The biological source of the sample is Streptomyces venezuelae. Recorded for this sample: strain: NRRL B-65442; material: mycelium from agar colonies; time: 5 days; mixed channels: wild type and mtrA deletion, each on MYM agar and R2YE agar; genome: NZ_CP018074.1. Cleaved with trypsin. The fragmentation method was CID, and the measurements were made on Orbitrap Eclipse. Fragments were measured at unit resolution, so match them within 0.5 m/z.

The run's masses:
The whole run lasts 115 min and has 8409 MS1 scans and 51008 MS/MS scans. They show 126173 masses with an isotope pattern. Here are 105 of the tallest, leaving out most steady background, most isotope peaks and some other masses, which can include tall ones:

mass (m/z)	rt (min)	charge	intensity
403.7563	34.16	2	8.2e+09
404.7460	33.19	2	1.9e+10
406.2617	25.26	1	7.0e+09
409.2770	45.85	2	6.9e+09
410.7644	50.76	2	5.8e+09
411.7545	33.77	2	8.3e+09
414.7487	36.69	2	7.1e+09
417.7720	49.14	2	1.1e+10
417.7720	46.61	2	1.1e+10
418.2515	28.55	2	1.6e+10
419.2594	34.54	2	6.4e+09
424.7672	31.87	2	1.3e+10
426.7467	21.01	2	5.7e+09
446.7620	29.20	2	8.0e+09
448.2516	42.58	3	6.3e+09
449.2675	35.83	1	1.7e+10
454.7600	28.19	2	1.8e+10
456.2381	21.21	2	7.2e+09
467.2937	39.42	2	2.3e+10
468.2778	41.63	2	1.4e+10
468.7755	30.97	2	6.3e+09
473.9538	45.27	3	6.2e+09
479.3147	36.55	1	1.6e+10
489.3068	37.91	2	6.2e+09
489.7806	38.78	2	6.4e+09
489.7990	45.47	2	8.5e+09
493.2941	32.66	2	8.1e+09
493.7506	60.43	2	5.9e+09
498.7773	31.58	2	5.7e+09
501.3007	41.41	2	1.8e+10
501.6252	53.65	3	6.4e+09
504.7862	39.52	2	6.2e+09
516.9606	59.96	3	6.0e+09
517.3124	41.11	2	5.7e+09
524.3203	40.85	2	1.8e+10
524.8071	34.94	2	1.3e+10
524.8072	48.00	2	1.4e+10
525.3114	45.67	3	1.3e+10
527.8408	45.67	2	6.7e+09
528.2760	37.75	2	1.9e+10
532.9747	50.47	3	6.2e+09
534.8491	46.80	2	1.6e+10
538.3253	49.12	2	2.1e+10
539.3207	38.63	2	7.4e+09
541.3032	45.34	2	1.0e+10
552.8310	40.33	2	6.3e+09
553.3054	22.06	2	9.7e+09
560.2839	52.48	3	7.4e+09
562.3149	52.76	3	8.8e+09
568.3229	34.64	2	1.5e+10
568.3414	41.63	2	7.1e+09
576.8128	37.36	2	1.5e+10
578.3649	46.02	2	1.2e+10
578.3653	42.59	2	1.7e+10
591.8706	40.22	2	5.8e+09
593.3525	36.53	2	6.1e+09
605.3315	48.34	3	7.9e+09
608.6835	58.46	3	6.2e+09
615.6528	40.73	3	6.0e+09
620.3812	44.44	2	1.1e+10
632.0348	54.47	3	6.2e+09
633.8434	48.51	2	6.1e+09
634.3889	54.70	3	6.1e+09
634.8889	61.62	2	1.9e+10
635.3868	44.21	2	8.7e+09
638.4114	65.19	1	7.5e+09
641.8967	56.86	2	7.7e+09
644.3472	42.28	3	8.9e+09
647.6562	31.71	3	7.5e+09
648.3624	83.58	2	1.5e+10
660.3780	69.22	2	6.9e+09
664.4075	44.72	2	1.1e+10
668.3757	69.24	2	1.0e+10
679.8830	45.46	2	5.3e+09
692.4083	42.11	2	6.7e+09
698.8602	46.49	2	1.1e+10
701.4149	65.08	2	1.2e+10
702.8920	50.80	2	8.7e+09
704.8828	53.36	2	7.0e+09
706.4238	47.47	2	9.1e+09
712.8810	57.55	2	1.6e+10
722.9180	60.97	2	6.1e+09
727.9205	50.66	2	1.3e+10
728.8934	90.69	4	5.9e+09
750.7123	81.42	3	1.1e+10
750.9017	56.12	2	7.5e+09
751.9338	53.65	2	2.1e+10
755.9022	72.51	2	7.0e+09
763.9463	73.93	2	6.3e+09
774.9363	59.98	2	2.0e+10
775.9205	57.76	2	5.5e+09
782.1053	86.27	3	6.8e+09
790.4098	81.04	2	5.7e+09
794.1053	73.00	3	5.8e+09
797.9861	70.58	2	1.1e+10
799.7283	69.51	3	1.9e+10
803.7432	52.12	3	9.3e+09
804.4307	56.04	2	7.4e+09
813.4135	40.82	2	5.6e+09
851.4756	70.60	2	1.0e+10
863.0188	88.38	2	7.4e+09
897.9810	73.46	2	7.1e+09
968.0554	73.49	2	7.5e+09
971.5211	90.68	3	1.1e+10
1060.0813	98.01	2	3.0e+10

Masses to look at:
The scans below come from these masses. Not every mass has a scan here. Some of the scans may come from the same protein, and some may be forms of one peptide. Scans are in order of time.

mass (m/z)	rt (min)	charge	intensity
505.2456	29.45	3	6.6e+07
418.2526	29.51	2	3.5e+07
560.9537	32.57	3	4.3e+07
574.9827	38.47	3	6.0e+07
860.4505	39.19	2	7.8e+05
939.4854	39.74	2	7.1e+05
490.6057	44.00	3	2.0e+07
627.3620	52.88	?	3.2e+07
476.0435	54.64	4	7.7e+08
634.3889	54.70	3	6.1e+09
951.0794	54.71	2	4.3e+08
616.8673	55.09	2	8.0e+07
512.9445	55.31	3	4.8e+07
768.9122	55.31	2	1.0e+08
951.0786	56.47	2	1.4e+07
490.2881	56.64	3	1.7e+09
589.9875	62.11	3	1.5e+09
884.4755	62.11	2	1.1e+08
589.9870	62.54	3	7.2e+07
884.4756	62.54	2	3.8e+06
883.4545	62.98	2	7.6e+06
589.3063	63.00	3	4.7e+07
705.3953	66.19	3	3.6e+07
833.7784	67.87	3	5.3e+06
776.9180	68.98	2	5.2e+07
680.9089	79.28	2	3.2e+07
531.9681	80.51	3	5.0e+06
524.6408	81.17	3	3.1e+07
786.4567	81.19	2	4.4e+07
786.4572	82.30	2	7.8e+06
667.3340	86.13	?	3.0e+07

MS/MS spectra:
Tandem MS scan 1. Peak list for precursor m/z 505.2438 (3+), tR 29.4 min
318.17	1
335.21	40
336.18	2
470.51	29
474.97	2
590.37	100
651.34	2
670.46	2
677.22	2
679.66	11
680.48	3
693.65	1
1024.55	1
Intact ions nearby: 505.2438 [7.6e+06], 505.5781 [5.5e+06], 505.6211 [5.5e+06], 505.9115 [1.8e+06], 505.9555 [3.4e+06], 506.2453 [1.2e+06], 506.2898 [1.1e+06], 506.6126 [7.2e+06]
Interpretation: (+304.21)-REC(+57.02)LGGSDC(+57.02)R
How sure: 0.80
From: UDP-N-acetylglucosamine 1-carboxyvinyltransferase (murA, A0A5P2BCN2), if the peptide is right
Ion assignments: y2 335.21 | b2 or b8^2 590.37 | y6 651.34

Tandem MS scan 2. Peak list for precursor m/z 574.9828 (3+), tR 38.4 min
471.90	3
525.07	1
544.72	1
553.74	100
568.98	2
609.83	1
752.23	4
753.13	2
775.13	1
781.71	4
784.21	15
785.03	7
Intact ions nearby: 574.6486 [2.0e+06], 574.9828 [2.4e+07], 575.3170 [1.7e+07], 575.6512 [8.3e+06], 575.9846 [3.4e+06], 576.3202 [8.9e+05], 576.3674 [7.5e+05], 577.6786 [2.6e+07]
Interpretation: (+304.21)-AEM(+15.99)ETAYK(+304.21)R
How sure: 0.90
From: a variant or close relative of Cobaltochelatase subunit CobN (DEJ46_20610, A0A5P2AWD5)
Ion assignments: y5^2 471.90

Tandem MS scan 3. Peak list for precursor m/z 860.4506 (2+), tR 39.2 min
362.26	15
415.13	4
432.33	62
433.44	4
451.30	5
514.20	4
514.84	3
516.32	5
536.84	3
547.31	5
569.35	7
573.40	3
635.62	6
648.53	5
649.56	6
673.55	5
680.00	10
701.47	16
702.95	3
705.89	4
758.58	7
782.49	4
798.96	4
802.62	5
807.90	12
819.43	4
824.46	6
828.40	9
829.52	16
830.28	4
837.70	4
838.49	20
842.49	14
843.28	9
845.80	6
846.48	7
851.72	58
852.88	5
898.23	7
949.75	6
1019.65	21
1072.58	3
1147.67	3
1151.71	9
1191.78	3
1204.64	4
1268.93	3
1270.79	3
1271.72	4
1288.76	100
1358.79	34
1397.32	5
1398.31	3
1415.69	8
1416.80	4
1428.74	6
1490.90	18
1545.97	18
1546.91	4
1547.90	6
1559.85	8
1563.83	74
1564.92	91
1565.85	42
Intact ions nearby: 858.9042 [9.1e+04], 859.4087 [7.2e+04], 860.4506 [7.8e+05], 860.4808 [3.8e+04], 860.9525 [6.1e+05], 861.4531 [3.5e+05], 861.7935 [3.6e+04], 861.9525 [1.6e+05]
Interpretation: (+304.21)-GPGGQGVNTTDSAVR
How sure: 0.99
From: Peptide chain release factor 2 (prfB, A0A5P2D051)
Ion assignments: b1 362.26 | y4 432.33 | y4 isotope 433.44 | b3 516.32 | y5 547.31 | b4 573.40 | y6 648.53 | a5 673.55 | y14^2 680.00 | b5 701.47 | b6 758.58 | a7 829.52 | y8-NH3 846.48 | parent-H2O^2 851.72 | y10 1019.65 | b9 1072.58 | y11 1147.67 | y12 1204.64 | b11-H2O 1270.79 | b11-NH3 1271.72 | b11 1288.76 | y14 1358.79 | b13-H2O 1428.74 | b14 1545.97 | b14 isotope 1546.91

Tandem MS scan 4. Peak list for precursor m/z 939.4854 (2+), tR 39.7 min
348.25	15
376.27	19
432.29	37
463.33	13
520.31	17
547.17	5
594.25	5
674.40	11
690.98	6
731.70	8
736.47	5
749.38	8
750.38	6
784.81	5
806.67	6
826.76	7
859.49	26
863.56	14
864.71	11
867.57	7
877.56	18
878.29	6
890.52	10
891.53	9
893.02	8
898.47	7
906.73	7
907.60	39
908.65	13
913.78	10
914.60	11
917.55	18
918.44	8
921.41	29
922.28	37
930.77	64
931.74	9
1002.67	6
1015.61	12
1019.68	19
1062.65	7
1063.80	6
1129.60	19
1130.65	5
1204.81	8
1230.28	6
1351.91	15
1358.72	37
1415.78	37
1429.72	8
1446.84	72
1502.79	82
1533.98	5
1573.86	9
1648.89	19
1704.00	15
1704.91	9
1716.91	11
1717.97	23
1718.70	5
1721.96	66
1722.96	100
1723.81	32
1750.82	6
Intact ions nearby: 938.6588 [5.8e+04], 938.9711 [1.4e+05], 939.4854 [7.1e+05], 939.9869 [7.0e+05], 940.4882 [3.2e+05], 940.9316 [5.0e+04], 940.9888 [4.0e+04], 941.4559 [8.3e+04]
Against scan 3, the neutral mass is about 158.07 Da heavier. Recurring here: scan 3's y4, y10, y12 and y14. Shifted by that mass: that scan's b1 to 520.31 (b3 here), b3 to 674.40 (b5 here), b5 to 859.49 (b7 here), b11 to 1446.84 (b13 here), b14 to 1704.00 (b16 here).
Interpretation: (+304.21)-ASGPGGQGVNTTDSAVR
How sure: 0.99
From: Peptide chain release factor 2 (prfB, A0A5P2D051)
Ion assignments: a1 348.25 | b1 376.27 | y4 432.29 | b2 463.33 | b3 520.31 | b5 674.40 | y7 749.38 | b7 859.49 | y8 863.56 | b8-H2O 898.47 | parent-H2O^2 930.77 | y10-NH3 1002.67 | b9 1015.61 | y10 1019.68 | b10 or y11-H2O 1129.60 | y12 1204.81 | y14 1358.72 | y15 1415.78 | b13-NH3 1429.72 | b13 1446.84 | y16 1502.79 | b14 1533.98 | b16 1704.00 | b16 isotope 1704.91

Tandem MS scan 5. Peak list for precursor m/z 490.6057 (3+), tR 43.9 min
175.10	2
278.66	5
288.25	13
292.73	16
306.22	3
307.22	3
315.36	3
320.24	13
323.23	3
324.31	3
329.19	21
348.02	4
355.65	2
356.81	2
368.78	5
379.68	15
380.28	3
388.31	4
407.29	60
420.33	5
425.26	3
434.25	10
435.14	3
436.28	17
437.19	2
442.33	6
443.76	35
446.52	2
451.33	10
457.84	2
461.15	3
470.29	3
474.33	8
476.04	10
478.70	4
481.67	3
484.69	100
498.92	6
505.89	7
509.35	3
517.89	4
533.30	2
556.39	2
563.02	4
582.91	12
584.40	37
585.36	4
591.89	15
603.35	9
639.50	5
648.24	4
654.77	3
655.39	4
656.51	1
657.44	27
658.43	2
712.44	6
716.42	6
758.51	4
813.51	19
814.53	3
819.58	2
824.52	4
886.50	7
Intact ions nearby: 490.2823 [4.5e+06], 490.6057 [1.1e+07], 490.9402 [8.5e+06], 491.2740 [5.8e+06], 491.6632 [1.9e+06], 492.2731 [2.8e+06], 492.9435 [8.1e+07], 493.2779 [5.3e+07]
Interpretation: (+304.21)-HGGTPLEGEIR
How sure: 0.99
From: UDP-N-acetylglucosamine 1-carboxyvinyltransferase (murA, A0A5P2BCN2)
Ion assignments: b3^2 278.66 | y2 288.25 | b4-H2O^2 320.24 | b4^2 329.19 | y7^2 407.29 | b6^2 434.25 | b1 442.33 | y4 474.33 | parent-H2O^3 484.69 | b7^2 498.92 | b3 556.39 | b9-H2O^2 582.91 | b9^2 591.89 | y5 603.35 | b4 657.44 | b4 isotope 658.43 | y6 716.42 | y7 813.51 | y7 isotope 814.53

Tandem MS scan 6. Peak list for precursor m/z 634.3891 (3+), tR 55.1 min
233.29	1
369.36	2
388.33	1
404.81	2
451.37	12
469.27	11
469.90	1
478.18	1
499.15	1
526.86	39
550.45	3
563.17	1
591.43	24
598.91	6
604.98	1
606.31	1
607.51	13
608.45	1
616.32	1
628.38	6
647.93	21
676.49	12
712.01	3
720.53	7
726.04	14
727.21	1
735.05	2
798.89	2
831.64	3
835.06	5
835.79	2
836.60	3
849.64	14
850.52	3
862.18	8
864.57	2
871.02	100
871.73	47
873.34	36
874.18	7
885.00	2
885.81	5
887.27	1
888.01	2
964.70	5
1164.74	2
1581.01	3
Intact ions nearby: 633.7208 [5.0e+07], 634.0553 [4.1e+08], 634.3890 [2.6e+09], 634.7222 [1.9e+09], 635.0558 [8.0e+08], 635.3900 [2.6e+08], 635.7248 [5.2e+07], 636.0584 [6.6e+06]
Interpretation: (+304.21)-K(+304.21)EAEDIGVK(+304.21)
How sure: 0.95
From: Flagellar basal body-associated protein FliL (DEJ50_22405, A0A5P2DAL8)
Ion assignments: y1 451.37 | b3^2 469.27 | y2 550.45 | b5^2 591.43 | y3 607.51 | y3 isotope 608.45 | parent-H2O^3 628.38 | b6^2 647.93 | b7^2 676.49 | y4 720.53 | b8^2 726.04 | b2-NH3 849.64 | b2-NH3 isotope 850.52 | y6 964.70

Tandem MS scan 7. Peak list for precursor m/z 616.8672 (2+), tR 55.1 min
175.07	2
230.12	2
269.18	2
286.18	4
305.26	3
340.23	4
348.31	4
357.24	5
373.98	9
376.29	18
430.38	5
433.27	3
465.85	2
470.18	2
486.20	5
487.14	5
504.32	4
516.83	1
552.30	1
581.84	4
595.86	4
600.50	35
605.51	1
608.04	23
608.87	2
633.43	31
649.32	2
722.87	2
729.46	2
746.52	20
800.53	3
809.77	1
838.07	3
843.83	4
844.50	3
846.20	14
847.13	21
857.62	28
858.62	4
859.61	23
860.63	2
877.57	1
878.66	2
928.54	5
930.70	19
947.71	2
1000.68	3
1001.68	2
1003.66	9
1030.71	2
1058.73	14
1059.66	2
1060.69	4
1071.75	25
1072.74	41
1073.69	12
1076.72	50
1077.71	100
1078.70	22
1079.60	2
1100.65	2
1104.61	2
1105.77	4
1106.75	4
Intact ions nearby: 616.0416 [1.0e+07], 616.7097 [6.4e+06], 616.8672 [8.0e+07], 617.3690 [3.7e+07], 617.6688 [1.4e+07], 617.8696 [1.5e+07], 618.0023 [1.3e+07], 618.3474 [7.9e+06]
Interpretation: (+304.21)-AGAELLAQR
How sure: 0.99
From: DNA replication and repair protein RecF (recF, A0A5P2DMP8)
Ion assignments: y2-NH3 286.18 | a1 348.31 | y3-NH3 357.24 | b1 376.29 | b2 433.27 | b3 504.32 | y5 600.50 | parent-H2O^2 608.04 | b4 633.43 | b5 746.52 | y7 800.53 | y8 857.62 | y8 isotope 858.62 | b6 859.61 | b6 isotope 860.63 | b7 930.70 | b8 1058.73 | b8 isotope 1059.66

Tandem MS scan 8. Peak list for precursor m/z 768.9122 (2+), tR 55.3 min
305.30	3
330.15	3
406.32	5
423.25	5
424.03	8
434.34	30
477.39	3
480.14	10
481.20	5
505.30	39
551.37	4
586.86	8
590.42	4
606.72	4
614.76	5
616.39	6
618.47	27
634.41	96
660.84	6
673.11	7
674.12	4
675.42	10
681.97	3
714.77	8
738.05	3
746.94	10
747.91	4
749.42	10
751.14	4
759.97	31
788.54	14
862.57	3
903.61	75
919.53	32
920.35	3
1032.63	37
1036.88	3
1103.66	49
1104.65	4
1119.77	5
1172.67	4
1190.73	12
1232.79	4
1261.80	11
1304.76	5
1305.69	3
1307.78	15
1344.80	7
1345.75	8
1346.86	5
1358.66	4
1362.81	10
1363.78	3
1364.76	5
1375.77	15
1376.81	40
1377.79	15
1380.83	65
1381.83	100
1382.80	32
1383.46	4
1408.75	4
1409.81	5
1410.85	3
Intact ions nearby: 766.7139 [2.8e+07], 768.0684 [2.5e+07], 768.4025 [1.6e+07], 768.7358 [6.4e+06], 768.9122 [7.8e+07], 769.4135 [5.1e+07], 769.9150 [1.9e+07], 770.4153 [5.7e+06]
Interpretation: (+304.21)-EALGLDESAATR
How sure: 0.99
From: Cobaltochelatase subunit CobN (DEJ46_20610, A0A5P2AWD5)
Ion assignments: a1 406.32 | b1 434.34 | a2 477.39 | y5 or b2 505.30 | a3 590.42 | y6-H2O 616.39 | b3 618.47 | y6 634.41 | b4 675.42 | y7 749.42 | parent-H2O^2 759.97 | b5 788.54 | y8 862.57 | b6 903.61 | y9 919.53 | y9 isotope 920.35 | y10 1032.63 | y11 1103.66 | y11 isotope 1104.65 | b8 1119.77 | b9-H2O 1172.67 | b9 1190.73 | b10 1261.80 | b11-H2O 1344.80 | b11-NH3 1345.75 | b11-NH3 isotope 1346.86 | b11 1362.81 | b11 isotope 1363.78

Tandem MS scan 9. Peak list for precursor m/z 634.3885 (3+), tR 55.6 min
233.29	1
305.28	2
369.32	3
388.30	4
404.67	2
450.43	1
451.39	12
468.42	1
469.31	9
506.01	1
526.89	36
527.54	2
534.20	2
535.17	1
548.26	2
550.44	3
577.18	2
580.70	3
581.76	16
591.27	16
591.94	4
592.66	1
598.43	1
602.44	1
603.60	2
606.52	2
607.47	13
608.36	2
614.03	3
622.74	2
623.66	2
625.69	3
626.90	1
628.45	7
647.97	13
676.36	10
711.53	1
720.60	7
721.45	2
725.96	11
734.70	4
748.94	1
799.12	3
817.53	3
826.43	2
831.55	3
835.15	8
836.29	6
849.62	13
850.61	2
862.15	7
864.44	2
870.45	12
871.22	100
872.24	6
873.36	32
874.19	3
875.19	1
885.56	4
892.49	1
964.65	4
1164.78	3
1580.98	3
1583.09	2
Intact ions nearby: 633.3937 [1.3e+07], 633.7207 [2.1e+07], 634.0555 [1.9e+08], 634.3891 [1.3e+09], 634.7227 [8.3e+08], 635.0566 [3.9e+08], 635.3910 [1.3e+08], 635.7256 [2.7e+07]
The same precursor as scan 6. The peaks in common include that scan's b6^2, b7^2, b8^2, y1, y2, y3, y4 and y6.
Interpretation: (+304.21)-K(+304.21)EAEDIGVK(+304.21)
How sure: 0.98
From: Flagellar basal body-associated protein FliL (DEJ50_22405, A0A5P2DAL8)
Ion assignments: b1^2 369.32 | y1 451.39 | b3^2 469.31 | y2 550.44 | b5^2 591.27 | y3 607.47 | y3 isotope 608.36 | parent-H2O^3 628.45 | b6^2 647.97 | b7^2 676.36 | y4 720.60 | y4 isotope 721.45 | b8^2 725.96 | y5-H2O 817.53 | b2-NH3 849.62 | b2-NH3 isotope 850.61 | y6 964.65 | y8 1164.78

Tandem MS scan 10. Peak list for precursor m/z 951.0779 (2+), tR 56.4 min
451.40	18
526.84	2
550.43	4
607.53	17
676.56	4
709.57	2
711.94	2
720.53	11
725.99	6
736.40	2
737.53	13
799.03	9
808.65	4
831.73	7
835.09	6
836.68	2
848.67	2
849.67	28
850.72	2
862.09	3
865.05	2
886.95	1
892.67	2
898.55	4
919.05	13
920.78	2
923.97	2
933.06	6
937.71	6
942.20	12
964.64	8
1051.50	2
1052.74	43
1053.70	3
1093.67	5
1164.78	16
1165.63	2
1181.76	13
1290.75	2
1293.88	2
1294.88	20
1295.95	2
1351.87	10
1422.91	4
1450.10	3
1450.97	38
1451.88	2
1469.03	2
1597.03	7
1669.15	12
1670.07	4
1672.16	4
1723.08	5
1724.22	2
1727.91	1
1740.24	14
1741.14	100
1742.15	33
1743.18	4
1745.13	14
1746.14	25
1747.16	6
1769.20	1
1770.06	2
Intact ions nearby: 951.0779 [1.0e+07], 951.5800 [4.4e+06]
Same neutral mass as scan 9, in a different charge state. The peaks in common include scan 9's b7^2, b8^2, y1, y2, y3, y4, y6 and y8.
Interpretation: (+304.21)-K(+304.21)EAEDIGVK(+304.21)
How sure: 0.80
Alternatives: (+304.21)-K(+304.21)EADEIGVK(+304.21) 0.15
The peaks leave doubt about the order of one residue pair.
From: Flagellar basal body-associated protein FliL (DEJ50_22405, A0A5P2DAL8), if the peptide is right
Ion assignments, taking the likeliest candidate: y1 451.40 | y2 550.43 | y3 607.53 | b7^2 676.56 | a1 709.57 | y4 720.53 | b8^2 725.99 | b1 737.53 | b2-H2O 848.67 | b2-NH3 849.67 | b2-NH3 isotope 850.72 | b3-NH3 920.78 | b3 937.71 | parent-H2O^2 942.20 | y6 964.64 | y8 1164.78 | y8 isotope 1165.63 | b5 1181.76 | b6 1294.88 | b6 isotope 1295.95 | b7 1351.87 | a8 1422.91 | b8 1450.97 | b8 isotope 1451.88

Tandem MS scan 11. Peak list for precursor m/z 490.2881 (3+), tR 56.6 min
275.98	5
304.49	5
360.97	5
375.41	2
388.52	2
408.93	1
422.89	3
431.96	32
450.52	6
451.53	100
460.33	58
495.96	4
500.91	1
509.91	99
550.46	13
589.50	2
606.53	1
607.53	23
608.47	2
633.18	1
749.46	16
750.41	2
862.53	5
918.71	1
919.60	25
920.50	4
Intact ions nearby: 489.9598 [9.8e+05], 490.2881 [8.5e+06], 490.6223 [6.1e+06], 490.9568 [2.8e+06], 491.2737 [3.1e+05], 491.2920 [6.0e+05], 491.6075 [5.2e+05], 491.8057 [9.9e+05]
Compared with scan 9, this peptide measures about 432.30 Da lighter. The peaks in common include that scan's y2 and y3. Moved by the same mass, divided by the ion's charge: scan 9's b5^2 to 375.41 (b4^2 here), b6^2 to 431.96 (b5^2 here), b7^2 to 460.33 (b6^2 here), b8^2 to 509.91 (b7^2 here).
Interpretation: (+304.21)-EAEDIGVK(+304.21)
How sure: 0.80
From: Flagellar basal body-associated protein FliL (DEJ50_22405, A0A5P2DAL8), if the peptide is right
Ion assignments: y2^2 275.98 | y3^2 304.49 | y4^2 360.97 | b4^2 375.41 | b5-H2O^2 422.89 | b5^2 431.96 | y1 or b6-H2O^2 451.53 | b6^2 460.33 | b7^2 509.91 | y2 550.46 | y3 607.53 | y3 isotope 608.47 | b4 749.46 | b4 isotope 750.41 | b5 862.53 | b6 919.60 | b6 isotope 920.50

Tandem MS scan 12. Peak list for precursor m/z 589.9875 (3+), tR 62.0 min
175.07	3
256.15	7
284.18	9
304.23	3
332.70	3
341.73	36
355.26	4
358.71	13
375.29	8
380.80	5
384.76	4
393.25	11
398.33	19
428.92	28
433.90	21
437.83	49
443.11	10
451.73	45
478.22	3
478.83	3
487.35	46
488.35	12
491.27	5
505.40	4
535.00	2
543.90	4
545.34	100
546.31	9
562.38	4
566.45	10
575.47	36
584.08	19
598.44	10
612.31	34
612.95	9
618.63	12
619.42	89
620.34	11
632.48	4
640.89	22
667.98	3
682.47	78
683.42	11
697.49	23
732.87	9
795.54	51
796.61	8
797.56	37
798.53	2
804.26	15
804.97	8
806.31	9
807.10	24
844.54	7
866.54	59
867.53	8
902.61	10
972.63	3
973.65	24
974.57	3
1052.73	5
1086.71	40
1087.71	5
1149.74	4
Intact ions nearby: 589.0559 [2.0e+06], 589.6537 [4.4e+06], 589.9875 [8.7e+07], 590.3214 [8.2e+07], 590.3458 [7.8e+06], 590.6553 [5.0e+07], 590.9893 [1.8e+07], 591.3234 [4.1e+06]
Interpretation: (+304.21)-EANPWALHGIAER
How sure: 0.99
From: Cobaltochelatase subunit CobN (DEJ46_20610, A0A5P2AWD5)
Ion assignments: y1 175.07 | y2 304.23 | y6^2 341.73 | y3 375.29 | y7^2 398.33 | y8^2 433.90 | b6^2 or b2-H2O 487.35 | y4 488.35 | b2 505.40 | b7-H2O^2 535.00 | b7^2 543.90 | y5 545.34 | y5 isotope 546.31 | y10-H2O^2 566.45 | y10^2 575.47 | parent-H2O^3 584.08 | b8^2 612.31 | b3 619.42 | b3 isotope 620.34 | b9^2 640.89 | y12^2 667.98 | y6 682.47 | y6 isotope 683.42 | b10^2 697.49 | b11^2 732.87 | y7 795.54 | y7 isotope 796.61 | b12^2 797.56 | y8 866.54 | y8 isotope 867.53 | b5 902.61 | b6 973.65 | b6 isotope 974.57 | y9 1052.73 | b7 1086.71 | b7 isotope 1087.71 | y10 1149.74

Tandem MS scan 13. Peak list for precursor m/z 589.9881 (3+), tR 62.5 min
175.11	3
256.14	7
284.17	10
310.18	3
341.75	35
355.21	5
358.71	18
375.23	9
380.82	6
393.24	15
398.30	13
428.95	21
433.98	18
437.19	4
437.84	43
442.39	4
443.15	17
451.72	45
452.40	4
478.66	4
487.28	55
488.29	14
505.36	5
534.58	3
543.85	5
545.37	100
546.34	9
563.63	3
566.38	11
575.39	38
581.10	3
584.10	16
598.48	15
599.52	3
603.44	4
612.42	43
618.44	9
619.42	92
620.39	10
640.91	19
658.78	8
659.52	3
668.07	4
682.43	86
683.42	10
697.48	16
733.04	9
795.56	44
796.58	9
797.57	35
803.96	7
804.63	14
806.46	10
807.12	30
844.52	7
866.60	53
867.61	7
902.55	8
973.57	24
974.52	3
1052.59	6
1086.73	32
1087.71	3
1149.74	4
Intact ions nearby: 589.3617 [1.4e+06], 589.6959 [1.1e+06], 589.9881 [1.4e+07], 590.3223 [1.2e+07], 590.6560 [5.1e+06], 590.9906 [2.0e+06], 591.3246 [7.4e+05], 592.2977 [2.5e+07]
Same precursor as scan 12. Recurring here: scan 12's y7, y7^2, y8, y8^2, y9, y10, y10^2 and y12^2.
Interpretation: (+304.21)-EANPWALHGIAER
How sure: 0.99
From: Cobaltochelatase subunit CobN (DEJ46_20610, A0A5P2AWD5)
Ion assignments: y1 175.11 | y6^2 341.75 | y3 375.23 | y7^2 398.30 | y8^2 433.98 | b6^2 487.28 | b2 505.36 | b7^2 543.85 | y5 545.37 | y5 isotope 546.34 | y10-H2O^2 566.38 | y10^2 575.39 | parent-H2O^3 584.10 | b8-H2O^2 603.44 | b8^2 612.42 | b3 619.42 | b3 isotope 620.39 | b9^2 640.91 | y12^2 668.07 | y6 682.43 | y6 isotope 683.42 | b10^2 697.48 | b11^2 733.04 | y7 795.56 | y7 isotope 796.58 | b12^2 797.57 | y8 866.60 | y8 isotope 867.61 | b5 902.55 | b6 973.57 | b6 isotope 974.52 | y9 1052.59 | b7 1086.73 | b7 isotope 1087.71 | y10 1149.74

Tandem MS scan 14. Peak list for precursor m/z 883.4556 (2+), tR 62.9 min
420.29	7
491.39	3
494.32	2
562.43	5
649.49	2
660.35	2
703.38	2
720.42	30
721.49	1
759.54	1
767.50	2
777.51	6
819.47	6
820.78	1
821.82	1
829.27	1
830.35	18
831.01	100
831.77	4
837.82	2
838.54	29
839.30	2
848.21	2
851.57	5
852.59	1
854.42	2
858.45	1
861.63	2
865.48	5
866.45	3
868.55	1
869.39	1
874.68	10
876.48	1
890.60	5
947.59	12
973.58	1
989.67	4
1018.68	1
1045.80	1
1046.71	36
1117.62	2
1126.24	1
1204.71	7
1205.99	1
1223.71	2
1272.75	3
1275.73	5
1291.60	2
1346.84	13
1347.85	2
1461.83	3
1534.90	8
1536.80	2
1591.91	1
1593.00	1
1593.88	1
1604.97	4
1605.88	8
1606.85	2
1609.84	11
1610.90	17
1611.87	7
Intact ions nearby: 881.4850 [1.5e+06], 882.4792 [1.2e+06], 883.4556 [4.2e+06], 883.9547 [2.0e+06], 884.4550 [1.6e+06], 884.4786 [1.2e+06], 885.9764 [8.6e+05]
Interpretation: (+304.21)-DAASQVAVPEFDGR
How sure: 0.99
From: Cobaltochelatase subunit CobN (DEJ46_20610, A0A5P2AWD5)
Ion assignments: b1 420.29 | b2 491.39 | y4 494.32 | b3 562.43 | y6 720.42 | y6 isotope 721.49 | b5 777.51 | y7 819.47 | parent-H2O^2 874.68 | y8 890.60 | b7 947.59 | y9 989.67 | b8 1046.71 | y11 1204.71 | b10 1272.75 | y12 1275.73 | y13 1346.84 | y13 isotope 1347.85 | b12 1534.90 | b13 1591.91

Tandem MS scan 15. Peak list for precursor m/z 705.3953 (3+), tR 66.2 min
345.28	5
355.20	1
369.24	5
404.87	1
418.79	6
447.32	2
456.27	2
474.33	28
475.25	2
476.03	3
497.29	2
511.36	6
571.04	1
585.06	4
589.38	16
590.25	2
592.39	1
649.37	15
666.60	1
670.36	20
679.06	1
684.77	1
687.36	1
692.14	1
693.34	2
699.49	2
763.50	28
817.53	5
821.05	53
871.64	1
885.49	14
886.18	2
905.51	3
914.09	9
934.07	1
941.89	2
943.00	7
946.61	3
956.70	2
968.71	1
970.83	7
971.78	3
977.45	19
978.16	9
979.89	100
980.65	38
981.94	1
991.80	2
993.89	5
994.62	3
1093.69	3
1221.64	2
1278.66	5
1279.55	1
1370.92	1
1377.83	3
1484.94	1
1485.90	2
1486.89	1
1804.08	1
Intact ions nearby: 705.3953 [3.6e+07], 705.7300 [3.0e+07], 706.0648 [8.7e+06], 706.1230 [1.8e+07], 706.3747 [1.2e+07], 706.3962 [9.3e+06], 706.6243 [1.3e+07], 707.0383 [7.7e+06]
Interpretation: (+304.21)-K(+304.21)VGGAFEIDDEGIR
How sure: 0.99
From: UDP-N-acetylglucosamine 1-carboxyvinyltransferase (murA, A0A5P2BCN2)
Ion assignments: y3 345.28 | b1^2 369.24 | b2^2 418.79 | y4 474.33 | y4 isotope 475.25 | b4^2 476.03 | b5^2 511.36 | b6^2 585.06 | y5 589.38 | y5 isotope 590.25 | b7^2 649.37 | b9^2 763.50 | y7 817.53 | b10^2 821.05 | b11^2 885.49 | b12^2 914.09 | y8 946.61 | b13^2 970.83 | y9 1093.69 | y11 1221.64 | y12 1278.66 | y12 isotope 1279.55 | y13 1377.83

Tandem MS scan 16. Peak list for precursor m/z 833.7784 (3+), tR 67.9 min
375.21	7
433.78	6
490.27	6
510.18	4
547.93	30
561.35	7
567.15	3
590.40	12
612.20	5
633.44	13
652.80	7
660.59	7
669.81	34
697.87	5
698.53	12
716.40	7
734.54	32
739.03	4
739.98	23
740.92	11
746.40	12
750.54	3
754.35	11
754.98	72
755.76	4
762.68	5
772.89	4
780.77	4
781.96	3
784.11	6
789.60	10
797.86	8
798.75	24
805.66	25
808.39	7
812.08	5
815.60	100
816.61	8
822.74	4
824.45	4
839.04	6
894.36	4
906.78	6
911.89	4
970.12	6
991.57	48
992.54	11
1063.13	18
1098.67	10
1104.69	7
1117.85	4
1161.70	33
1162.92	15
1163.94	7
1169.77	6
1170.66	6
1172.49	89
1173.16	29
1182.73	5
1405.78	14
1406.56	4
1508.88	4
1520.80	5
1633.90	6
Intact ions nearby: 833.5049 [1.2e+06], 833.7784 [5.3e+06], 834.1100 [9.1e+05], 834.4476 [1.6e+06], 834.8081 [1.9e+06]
Interpretation: (+304.21)-K(+304.21)EIDEDGLPAYVADAER
How sure: 0.99
From: a variant or close relative of Cobaltochelatase subunit CobN (DEJ46_20610, A0A5P2AWD5)
Ion assignments: y3 375.21 | y4 490.27 | b4^2 547.93 | y5 561.35 | y6 660.59 | b6^2 669.81 | b7^2 698.53 | b8-H2O^2 or b8-NH3^2 746.40 | b8^2 754.98 | y7-H2O 805.66 | b10^2 839.04 | y8 894.36 | b12^2 970.12 | y9 991.57 | y9 isotope 992.54 | b14^2 1063.13 | b15^2 1098.67 | y10 1104.69 | y11 1161.70 | y13 1405.78 | b8 1508.88 | y14 1520.80 | y15 1633.90

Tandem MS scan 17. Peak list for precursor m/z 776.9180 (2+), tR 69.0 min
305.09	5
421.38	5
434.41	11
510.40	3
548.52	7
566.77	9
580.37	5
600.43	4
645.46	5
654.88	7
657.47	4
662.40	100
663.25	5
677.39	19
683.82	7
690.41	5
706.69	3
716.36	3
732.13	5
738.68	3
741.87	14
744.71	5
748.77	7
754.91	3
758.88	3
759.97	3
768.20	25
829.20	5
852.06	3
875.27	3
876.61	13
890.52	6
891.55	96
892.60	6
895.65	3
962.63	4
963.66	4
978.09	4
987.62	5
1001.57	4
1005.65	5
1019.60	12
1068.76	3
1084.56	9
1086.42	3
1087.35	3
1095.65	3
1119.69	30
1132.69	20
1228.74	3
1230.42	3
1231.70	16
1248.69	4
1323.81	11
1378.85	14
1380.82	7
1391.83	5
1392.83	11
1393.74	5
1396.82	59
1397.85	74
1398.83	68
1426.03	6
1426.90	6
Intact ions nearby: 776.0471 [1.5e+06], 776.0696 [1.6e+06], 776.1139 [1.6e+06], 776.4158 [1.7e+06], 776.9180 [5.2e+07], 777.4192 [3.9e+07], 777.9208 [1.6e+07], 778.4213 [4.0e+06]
Interpretation: (+304.21)-ENEVDQIVFR
How sure: 0.99
From: Uncharacterized protein (DEJ46_09325, A0A5P2ANX9)
Ion assignments: y3 421.38 | b1 434.41 | b2 548.52 | y5-NH3 645.46 | y5 662.40 | y5 isotope 663.25 | b3 677.39 | parent-H2O^2 768.20 | y7 876.61 | b5 891.55 | b5 isotope 892.60 | y8-H2O 987.62 | b6-H2O 1001.57 | y8 1005.65 | b6 1019.60 | y9 1119.69 | b7 1132.69 | b8 1231.70 | b9 1378.85

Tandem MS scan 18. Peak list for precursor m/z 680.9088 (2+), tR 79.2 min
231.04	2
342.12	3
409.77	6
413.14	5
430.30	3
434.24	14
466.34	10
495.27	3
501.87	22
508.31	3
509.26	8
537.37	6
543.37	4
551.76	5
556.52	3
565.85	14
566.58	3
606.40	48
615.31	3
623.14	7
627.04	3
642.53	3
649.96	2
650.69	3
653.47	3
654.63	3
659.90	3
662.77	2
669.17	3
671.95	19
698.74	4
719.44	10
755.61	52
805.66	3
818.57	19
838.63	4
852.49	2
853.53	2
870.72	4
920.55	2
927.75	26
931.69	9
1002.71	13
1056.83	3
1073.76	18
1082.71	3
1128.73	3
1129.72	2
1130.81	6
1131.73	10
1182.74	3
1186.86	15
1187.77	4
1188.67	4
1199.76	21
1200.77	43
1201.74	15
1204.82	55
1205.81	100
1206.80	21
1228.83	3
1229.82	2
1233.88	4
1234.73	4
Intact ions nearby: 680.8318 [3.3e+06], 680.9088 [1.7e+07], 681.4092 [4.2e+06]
Interpretation: (+304.21)-EGDIVLAALR
How sure: 0.99
From: Cobaltochelatase subunit CobN (DEJ46_20610, A0A5P2AWD5)
Ion assignments: y4 430.30 | b1 434.24 | b3 606.40 | y6 642.53 | parent-H2O^2 671.95 | b4 719.44 | y7 755.61 | b5 818.57 | y8-NH3 853.53 | y8 870.72 | y9 927.75 | b6 931.69 | b7 1002.71 | b8 1073.76 | b9 1186.86 | b9 isotope 1187.77

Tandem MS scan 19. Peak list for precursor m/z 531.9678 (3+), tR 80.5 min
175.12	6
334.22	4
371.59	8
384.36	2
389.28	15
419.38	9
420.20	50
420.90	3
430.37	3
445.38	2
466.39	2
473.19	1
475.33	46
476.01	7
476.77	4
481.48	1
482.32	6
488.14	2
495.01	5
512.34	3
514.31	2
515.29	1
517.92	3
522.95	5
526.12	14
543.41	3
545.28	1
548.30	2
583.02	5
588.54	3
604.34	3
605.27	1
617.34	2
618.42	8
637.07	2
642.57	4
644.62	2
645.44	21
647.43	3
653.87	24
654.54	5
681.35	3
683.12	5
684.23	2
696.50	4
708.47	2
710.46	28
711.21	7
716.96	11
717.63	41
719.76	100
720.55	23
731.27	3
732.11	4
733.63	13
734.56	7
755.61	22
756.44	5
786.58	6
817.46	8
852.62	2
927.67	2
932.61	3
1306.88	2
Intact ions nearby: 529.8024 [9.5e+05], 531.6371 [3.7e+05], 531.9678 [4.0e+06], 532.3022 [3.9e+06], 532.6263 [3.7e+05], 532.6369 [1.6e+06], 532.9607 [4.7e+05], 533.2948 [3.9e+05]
Compared with scan 18, this peptide measures about 233.08 Da heavier. Shared peaks include that scan's y4, y6 and y7.
Interpretation: (+304.21)-NPEGDIVLAALR, carrying a sodium ion in place of a proton (+21.982 Da) at an undetermined site
How sure: 0.90
From: Cobaltochelatase subunit CobN (DEJ46_20610, A0A5P2AWD5)
Ion assignments: y1 175.12 | b1 419.38 | b5^2 420.20 | y4 430.37 | y9^2 475.33 | y5 543.41 | b8^2 583.02 | y11^2 588.54 | b9^2 618.42 | y6 642.57 | b3 645.44 | b10^2 653.87 | b11^2 710.46 | y7 755.61 | y7 isotope 756.44 | y9-NH3 932.61

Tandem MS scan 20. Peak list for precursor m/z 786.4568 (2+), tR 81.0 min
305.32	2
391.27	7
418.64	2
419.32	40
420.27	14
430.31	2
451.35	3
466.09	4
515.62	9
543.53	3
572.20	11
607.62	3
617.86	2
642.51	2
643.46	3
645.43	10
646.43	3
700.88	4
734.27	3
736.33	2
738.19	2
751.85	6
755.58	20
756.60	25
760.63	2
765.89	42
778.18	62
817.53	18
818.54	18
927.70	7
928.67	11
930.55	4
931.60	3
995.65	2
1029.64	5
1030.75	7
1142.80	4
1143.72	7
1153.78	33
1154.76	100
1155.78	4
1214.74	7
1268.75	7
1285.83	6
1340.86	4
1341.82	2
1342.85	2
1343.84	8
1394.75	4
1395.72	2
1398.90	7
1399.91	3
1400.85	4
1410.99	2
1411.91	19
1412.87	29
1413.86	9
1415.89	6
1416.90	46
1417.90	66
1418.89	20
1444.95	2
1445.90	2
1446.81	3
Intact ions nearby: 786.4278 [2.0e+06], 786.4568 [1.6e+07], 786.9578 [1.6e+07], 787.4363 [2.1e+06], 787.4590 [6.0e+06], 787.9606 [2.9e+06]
Against scan 19, this peptide measures about 21.98 Da lighter. Recurring here: scan 19's b1, b3, y4, y5, y6 and y7.
Interpretation: (+304.21)-NPEGDIVLAALR
How sure: 0.99
From: Cobaltochelatase subunit CobN (DEJ46_20610, A0A5P2AWD5)
Ion assignments: a1 391.27 | b1 419.32 | b1 isotope 420.27 | y4 430.31 | y5 543.53 | y6 642.51 | b3 645.43 | b3 isotope 646.43 | y7 755.58 | b5 817.53 | y9 927.70 | b6 930.55 | b7 1029.64 | b8 1142.80 | y11 1153.78

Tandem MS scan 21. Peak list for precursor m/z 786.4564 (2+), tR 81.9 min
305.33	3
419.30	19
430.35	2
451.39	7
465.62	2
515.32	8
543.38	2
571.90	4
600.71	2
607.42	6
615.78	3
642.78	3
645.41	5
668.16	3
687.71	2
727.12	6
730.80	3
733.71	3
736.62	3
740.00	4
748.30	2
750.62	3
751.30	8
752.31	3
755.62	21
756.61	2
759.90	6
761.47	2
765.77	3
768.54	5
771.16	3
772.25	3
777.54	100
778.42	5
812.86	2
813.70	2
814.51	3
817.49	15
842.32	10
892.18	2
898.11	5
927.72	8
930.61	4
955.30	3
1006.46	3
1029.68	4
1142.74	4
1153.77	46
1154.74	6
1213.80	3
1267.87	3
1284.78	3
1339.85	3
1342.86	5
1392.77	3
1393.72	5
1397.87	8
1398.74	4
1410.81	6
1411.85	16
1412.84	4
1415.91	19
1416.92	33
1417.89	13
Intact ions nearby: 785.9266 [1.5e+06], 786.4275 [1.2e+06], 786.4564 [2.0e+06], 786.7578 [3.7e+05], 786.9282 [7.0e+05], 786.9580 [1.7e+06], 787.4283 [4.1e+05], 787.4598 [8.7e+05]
The same precursor as scan 20. Shared peaks include that scan's b6, b7, b8, y4, y5, y7, y9 and y11.
Interpretation: (+304.21)-NPEGDIVLAALR
How sure: 0.99
From: Cobaltochelatase subunit CobN (DEJ46_20610, A0A5P2AWD5)
Ion assignments: b1 419.30 | y4 430.35 | y5 543.38 | b3 645.41 | y7 755.62 | y7 isotope 756.61 | parent-H2O^2 777.54 | b5 817.49 | y9 927.72 | b6 930.61 | b7 1029.68 | b8 1142.74 | y11 1153.77 | y11 isotope 1154.74 | b9 1213.80 | b10 1284.78 | b11 1397.87 | b11 isotope 1398.74

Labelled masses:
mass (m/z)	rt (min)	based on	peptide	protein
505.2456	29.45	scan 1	(+304.21)-REC(+57.02)LGGSDC(+57.02)R (uncertain)	murA, if the peptide is right
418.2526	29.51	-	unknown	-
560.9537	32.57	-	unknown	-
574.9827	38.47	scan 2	(+304.21)-AEM(+15.99)ETAYK(+304.21)R	a variant or close relative of Cobaltochelatase subunit CobN (A0A5P2AWD5)
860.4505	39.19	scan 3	(+304.21)-GPGGQGVNTTDSAVR	prfB
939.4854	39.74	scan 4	(+304.21)-ASGPGGQGVNTTDSAVR	prfB
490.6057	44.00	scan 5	(+304.21)-HGGTPLEGEIR	murA
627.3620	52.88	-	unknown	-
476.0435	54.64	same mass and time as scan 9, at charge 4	(+304.21)-K(+304.21)EAEDIGVK(+304.21)	Flagellar basal body-associated protein FliL (A0A5P2DAL8)
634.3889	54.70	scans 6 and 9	(+304.21)-K(+304.21)EAEDIGVK(+304.21)	Flagellar basal body-associated protein FliL (A0A5P2DAL8)
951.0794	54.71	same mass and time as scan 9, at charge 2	(+304.21)-K(+304.21)EAEDIGVK(+304.21)	Flagellar basal body-associated protein FliL (A0A5P2DAL8)
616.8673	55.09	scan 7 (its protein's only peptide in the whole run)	(+304.21)-AGAELLAQR	recF (rests on one peptide)
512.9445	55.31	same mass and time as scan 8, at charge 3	(+304.21)-EALGLDESAATR	Cobaltochelatase subunit CobN (A0A5P2AWD5)
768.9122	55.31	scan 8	(+304.21)-EALGLDESAATR	Cobaltochelatase subunit CobN (A0A5P2AWD5)
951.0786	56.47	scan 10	(+304.21)-K(+304.21)EAEDIGVK(+304.21) (uncertain)	Flagellar basal body-associated protein FliL (A0A5P2DAL8), if the peptide is right
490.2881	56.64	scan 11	(+304.21)-EAEDIGVK(+304.21) (uncertain)	Flagellar basal body-associated protein FliL (A0A5P2DAL8), if the peptide is right
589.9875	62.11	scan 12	(+304.21)-EANPWALHGIAER	Cobaltochelatase subunit CobN (A0A5P2AWD5)
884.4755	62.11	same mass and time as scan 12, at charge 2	(+304.21)-EANPWALHGIAER	Cobaltochelatase subunit CobN (A0A5P2AWD5)
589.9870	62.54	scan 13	(+304.21)-EANPWALHGIAER	Cobaltochelatase subunit CobN (A0A5P2AWD5)
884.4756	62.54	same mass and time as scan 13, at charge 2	(+304.21)-EANPWALHGIAER	Cobaltochelatase subunit CobN (A0A5P2AWD5)
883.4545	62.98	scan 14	(+304.21)-DAASQVAVPEFDGR	Cobaltochelatase subunit CobN (A0A5P2AWD5)
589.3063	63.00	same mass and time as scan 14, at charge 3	(+304.21)-DAASQVAVPEFDGR	Cobaltochelatase subunit CobN (A0A5P2AWD5)
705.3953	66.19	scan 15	(+304.21)-K(+304.21)VGGAFEIDDEGIR	murA
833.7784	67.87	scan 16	(+304.21)-K(+304.21)EIDEDGLPAYVADAER	a variant or close relative of Cobaltochelatase subunit CobN (A0A5P2AWD5)
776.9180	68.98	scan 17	(+304.21)-ENEVDQIVFR	Uncharacterized protein (A0A5P2ANX9)
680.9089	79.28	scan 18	(+304.21)-EGDIVLAALR	Cobaltochelatase subunit CobN (A0A5P2AWD5)
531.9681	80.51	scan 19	(+304.21)-NPEGDIVLAALR and a sodium ion in place of a proton (+21.982 Da), position not fixed by the fragments	Cobaltochelatase subunit CobN (A0A5P2AWD5)
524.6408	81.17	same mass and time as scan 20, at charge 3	(+304.21)-NPEGDIVLAALR	Cobaltochelatase subunit CobN (A0A5P2AWD5)
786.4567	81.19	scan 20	(+304.21)-NPEGDIVLAALR	Cobaltochelatase subunit CobN (A0A5P2AWD5)
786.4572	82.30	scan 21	(+304.21)-NPEGDIVLAALR	Cobaltochelatase subunit CobN (A0A5P2AWD5)
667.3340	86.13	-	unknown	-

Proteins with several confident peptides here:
- Scans 2, 8, 12, 13, 14, 16, 18, 19, 20 and 21: 7 peptides of Cobaltochelatase subunit CobN (DEJ46_20610, A0A5P2AWD5) or of its close relatives.
- Scans 3 and 4: 2 peptides of Peptide chain release factor 2 (prfB, A0A5P2D051). These scans cover residues 245-261 of its 369 residues.
- Scans 5 and 15: 2 peptides of UDP-N-acetylglucosamine 1-carboxyvinyltransferase (murA, A0A5P2BCN2). These scans cover residues 11-21 and 277-290 of its 447 residues. Scan 1 may belong here too.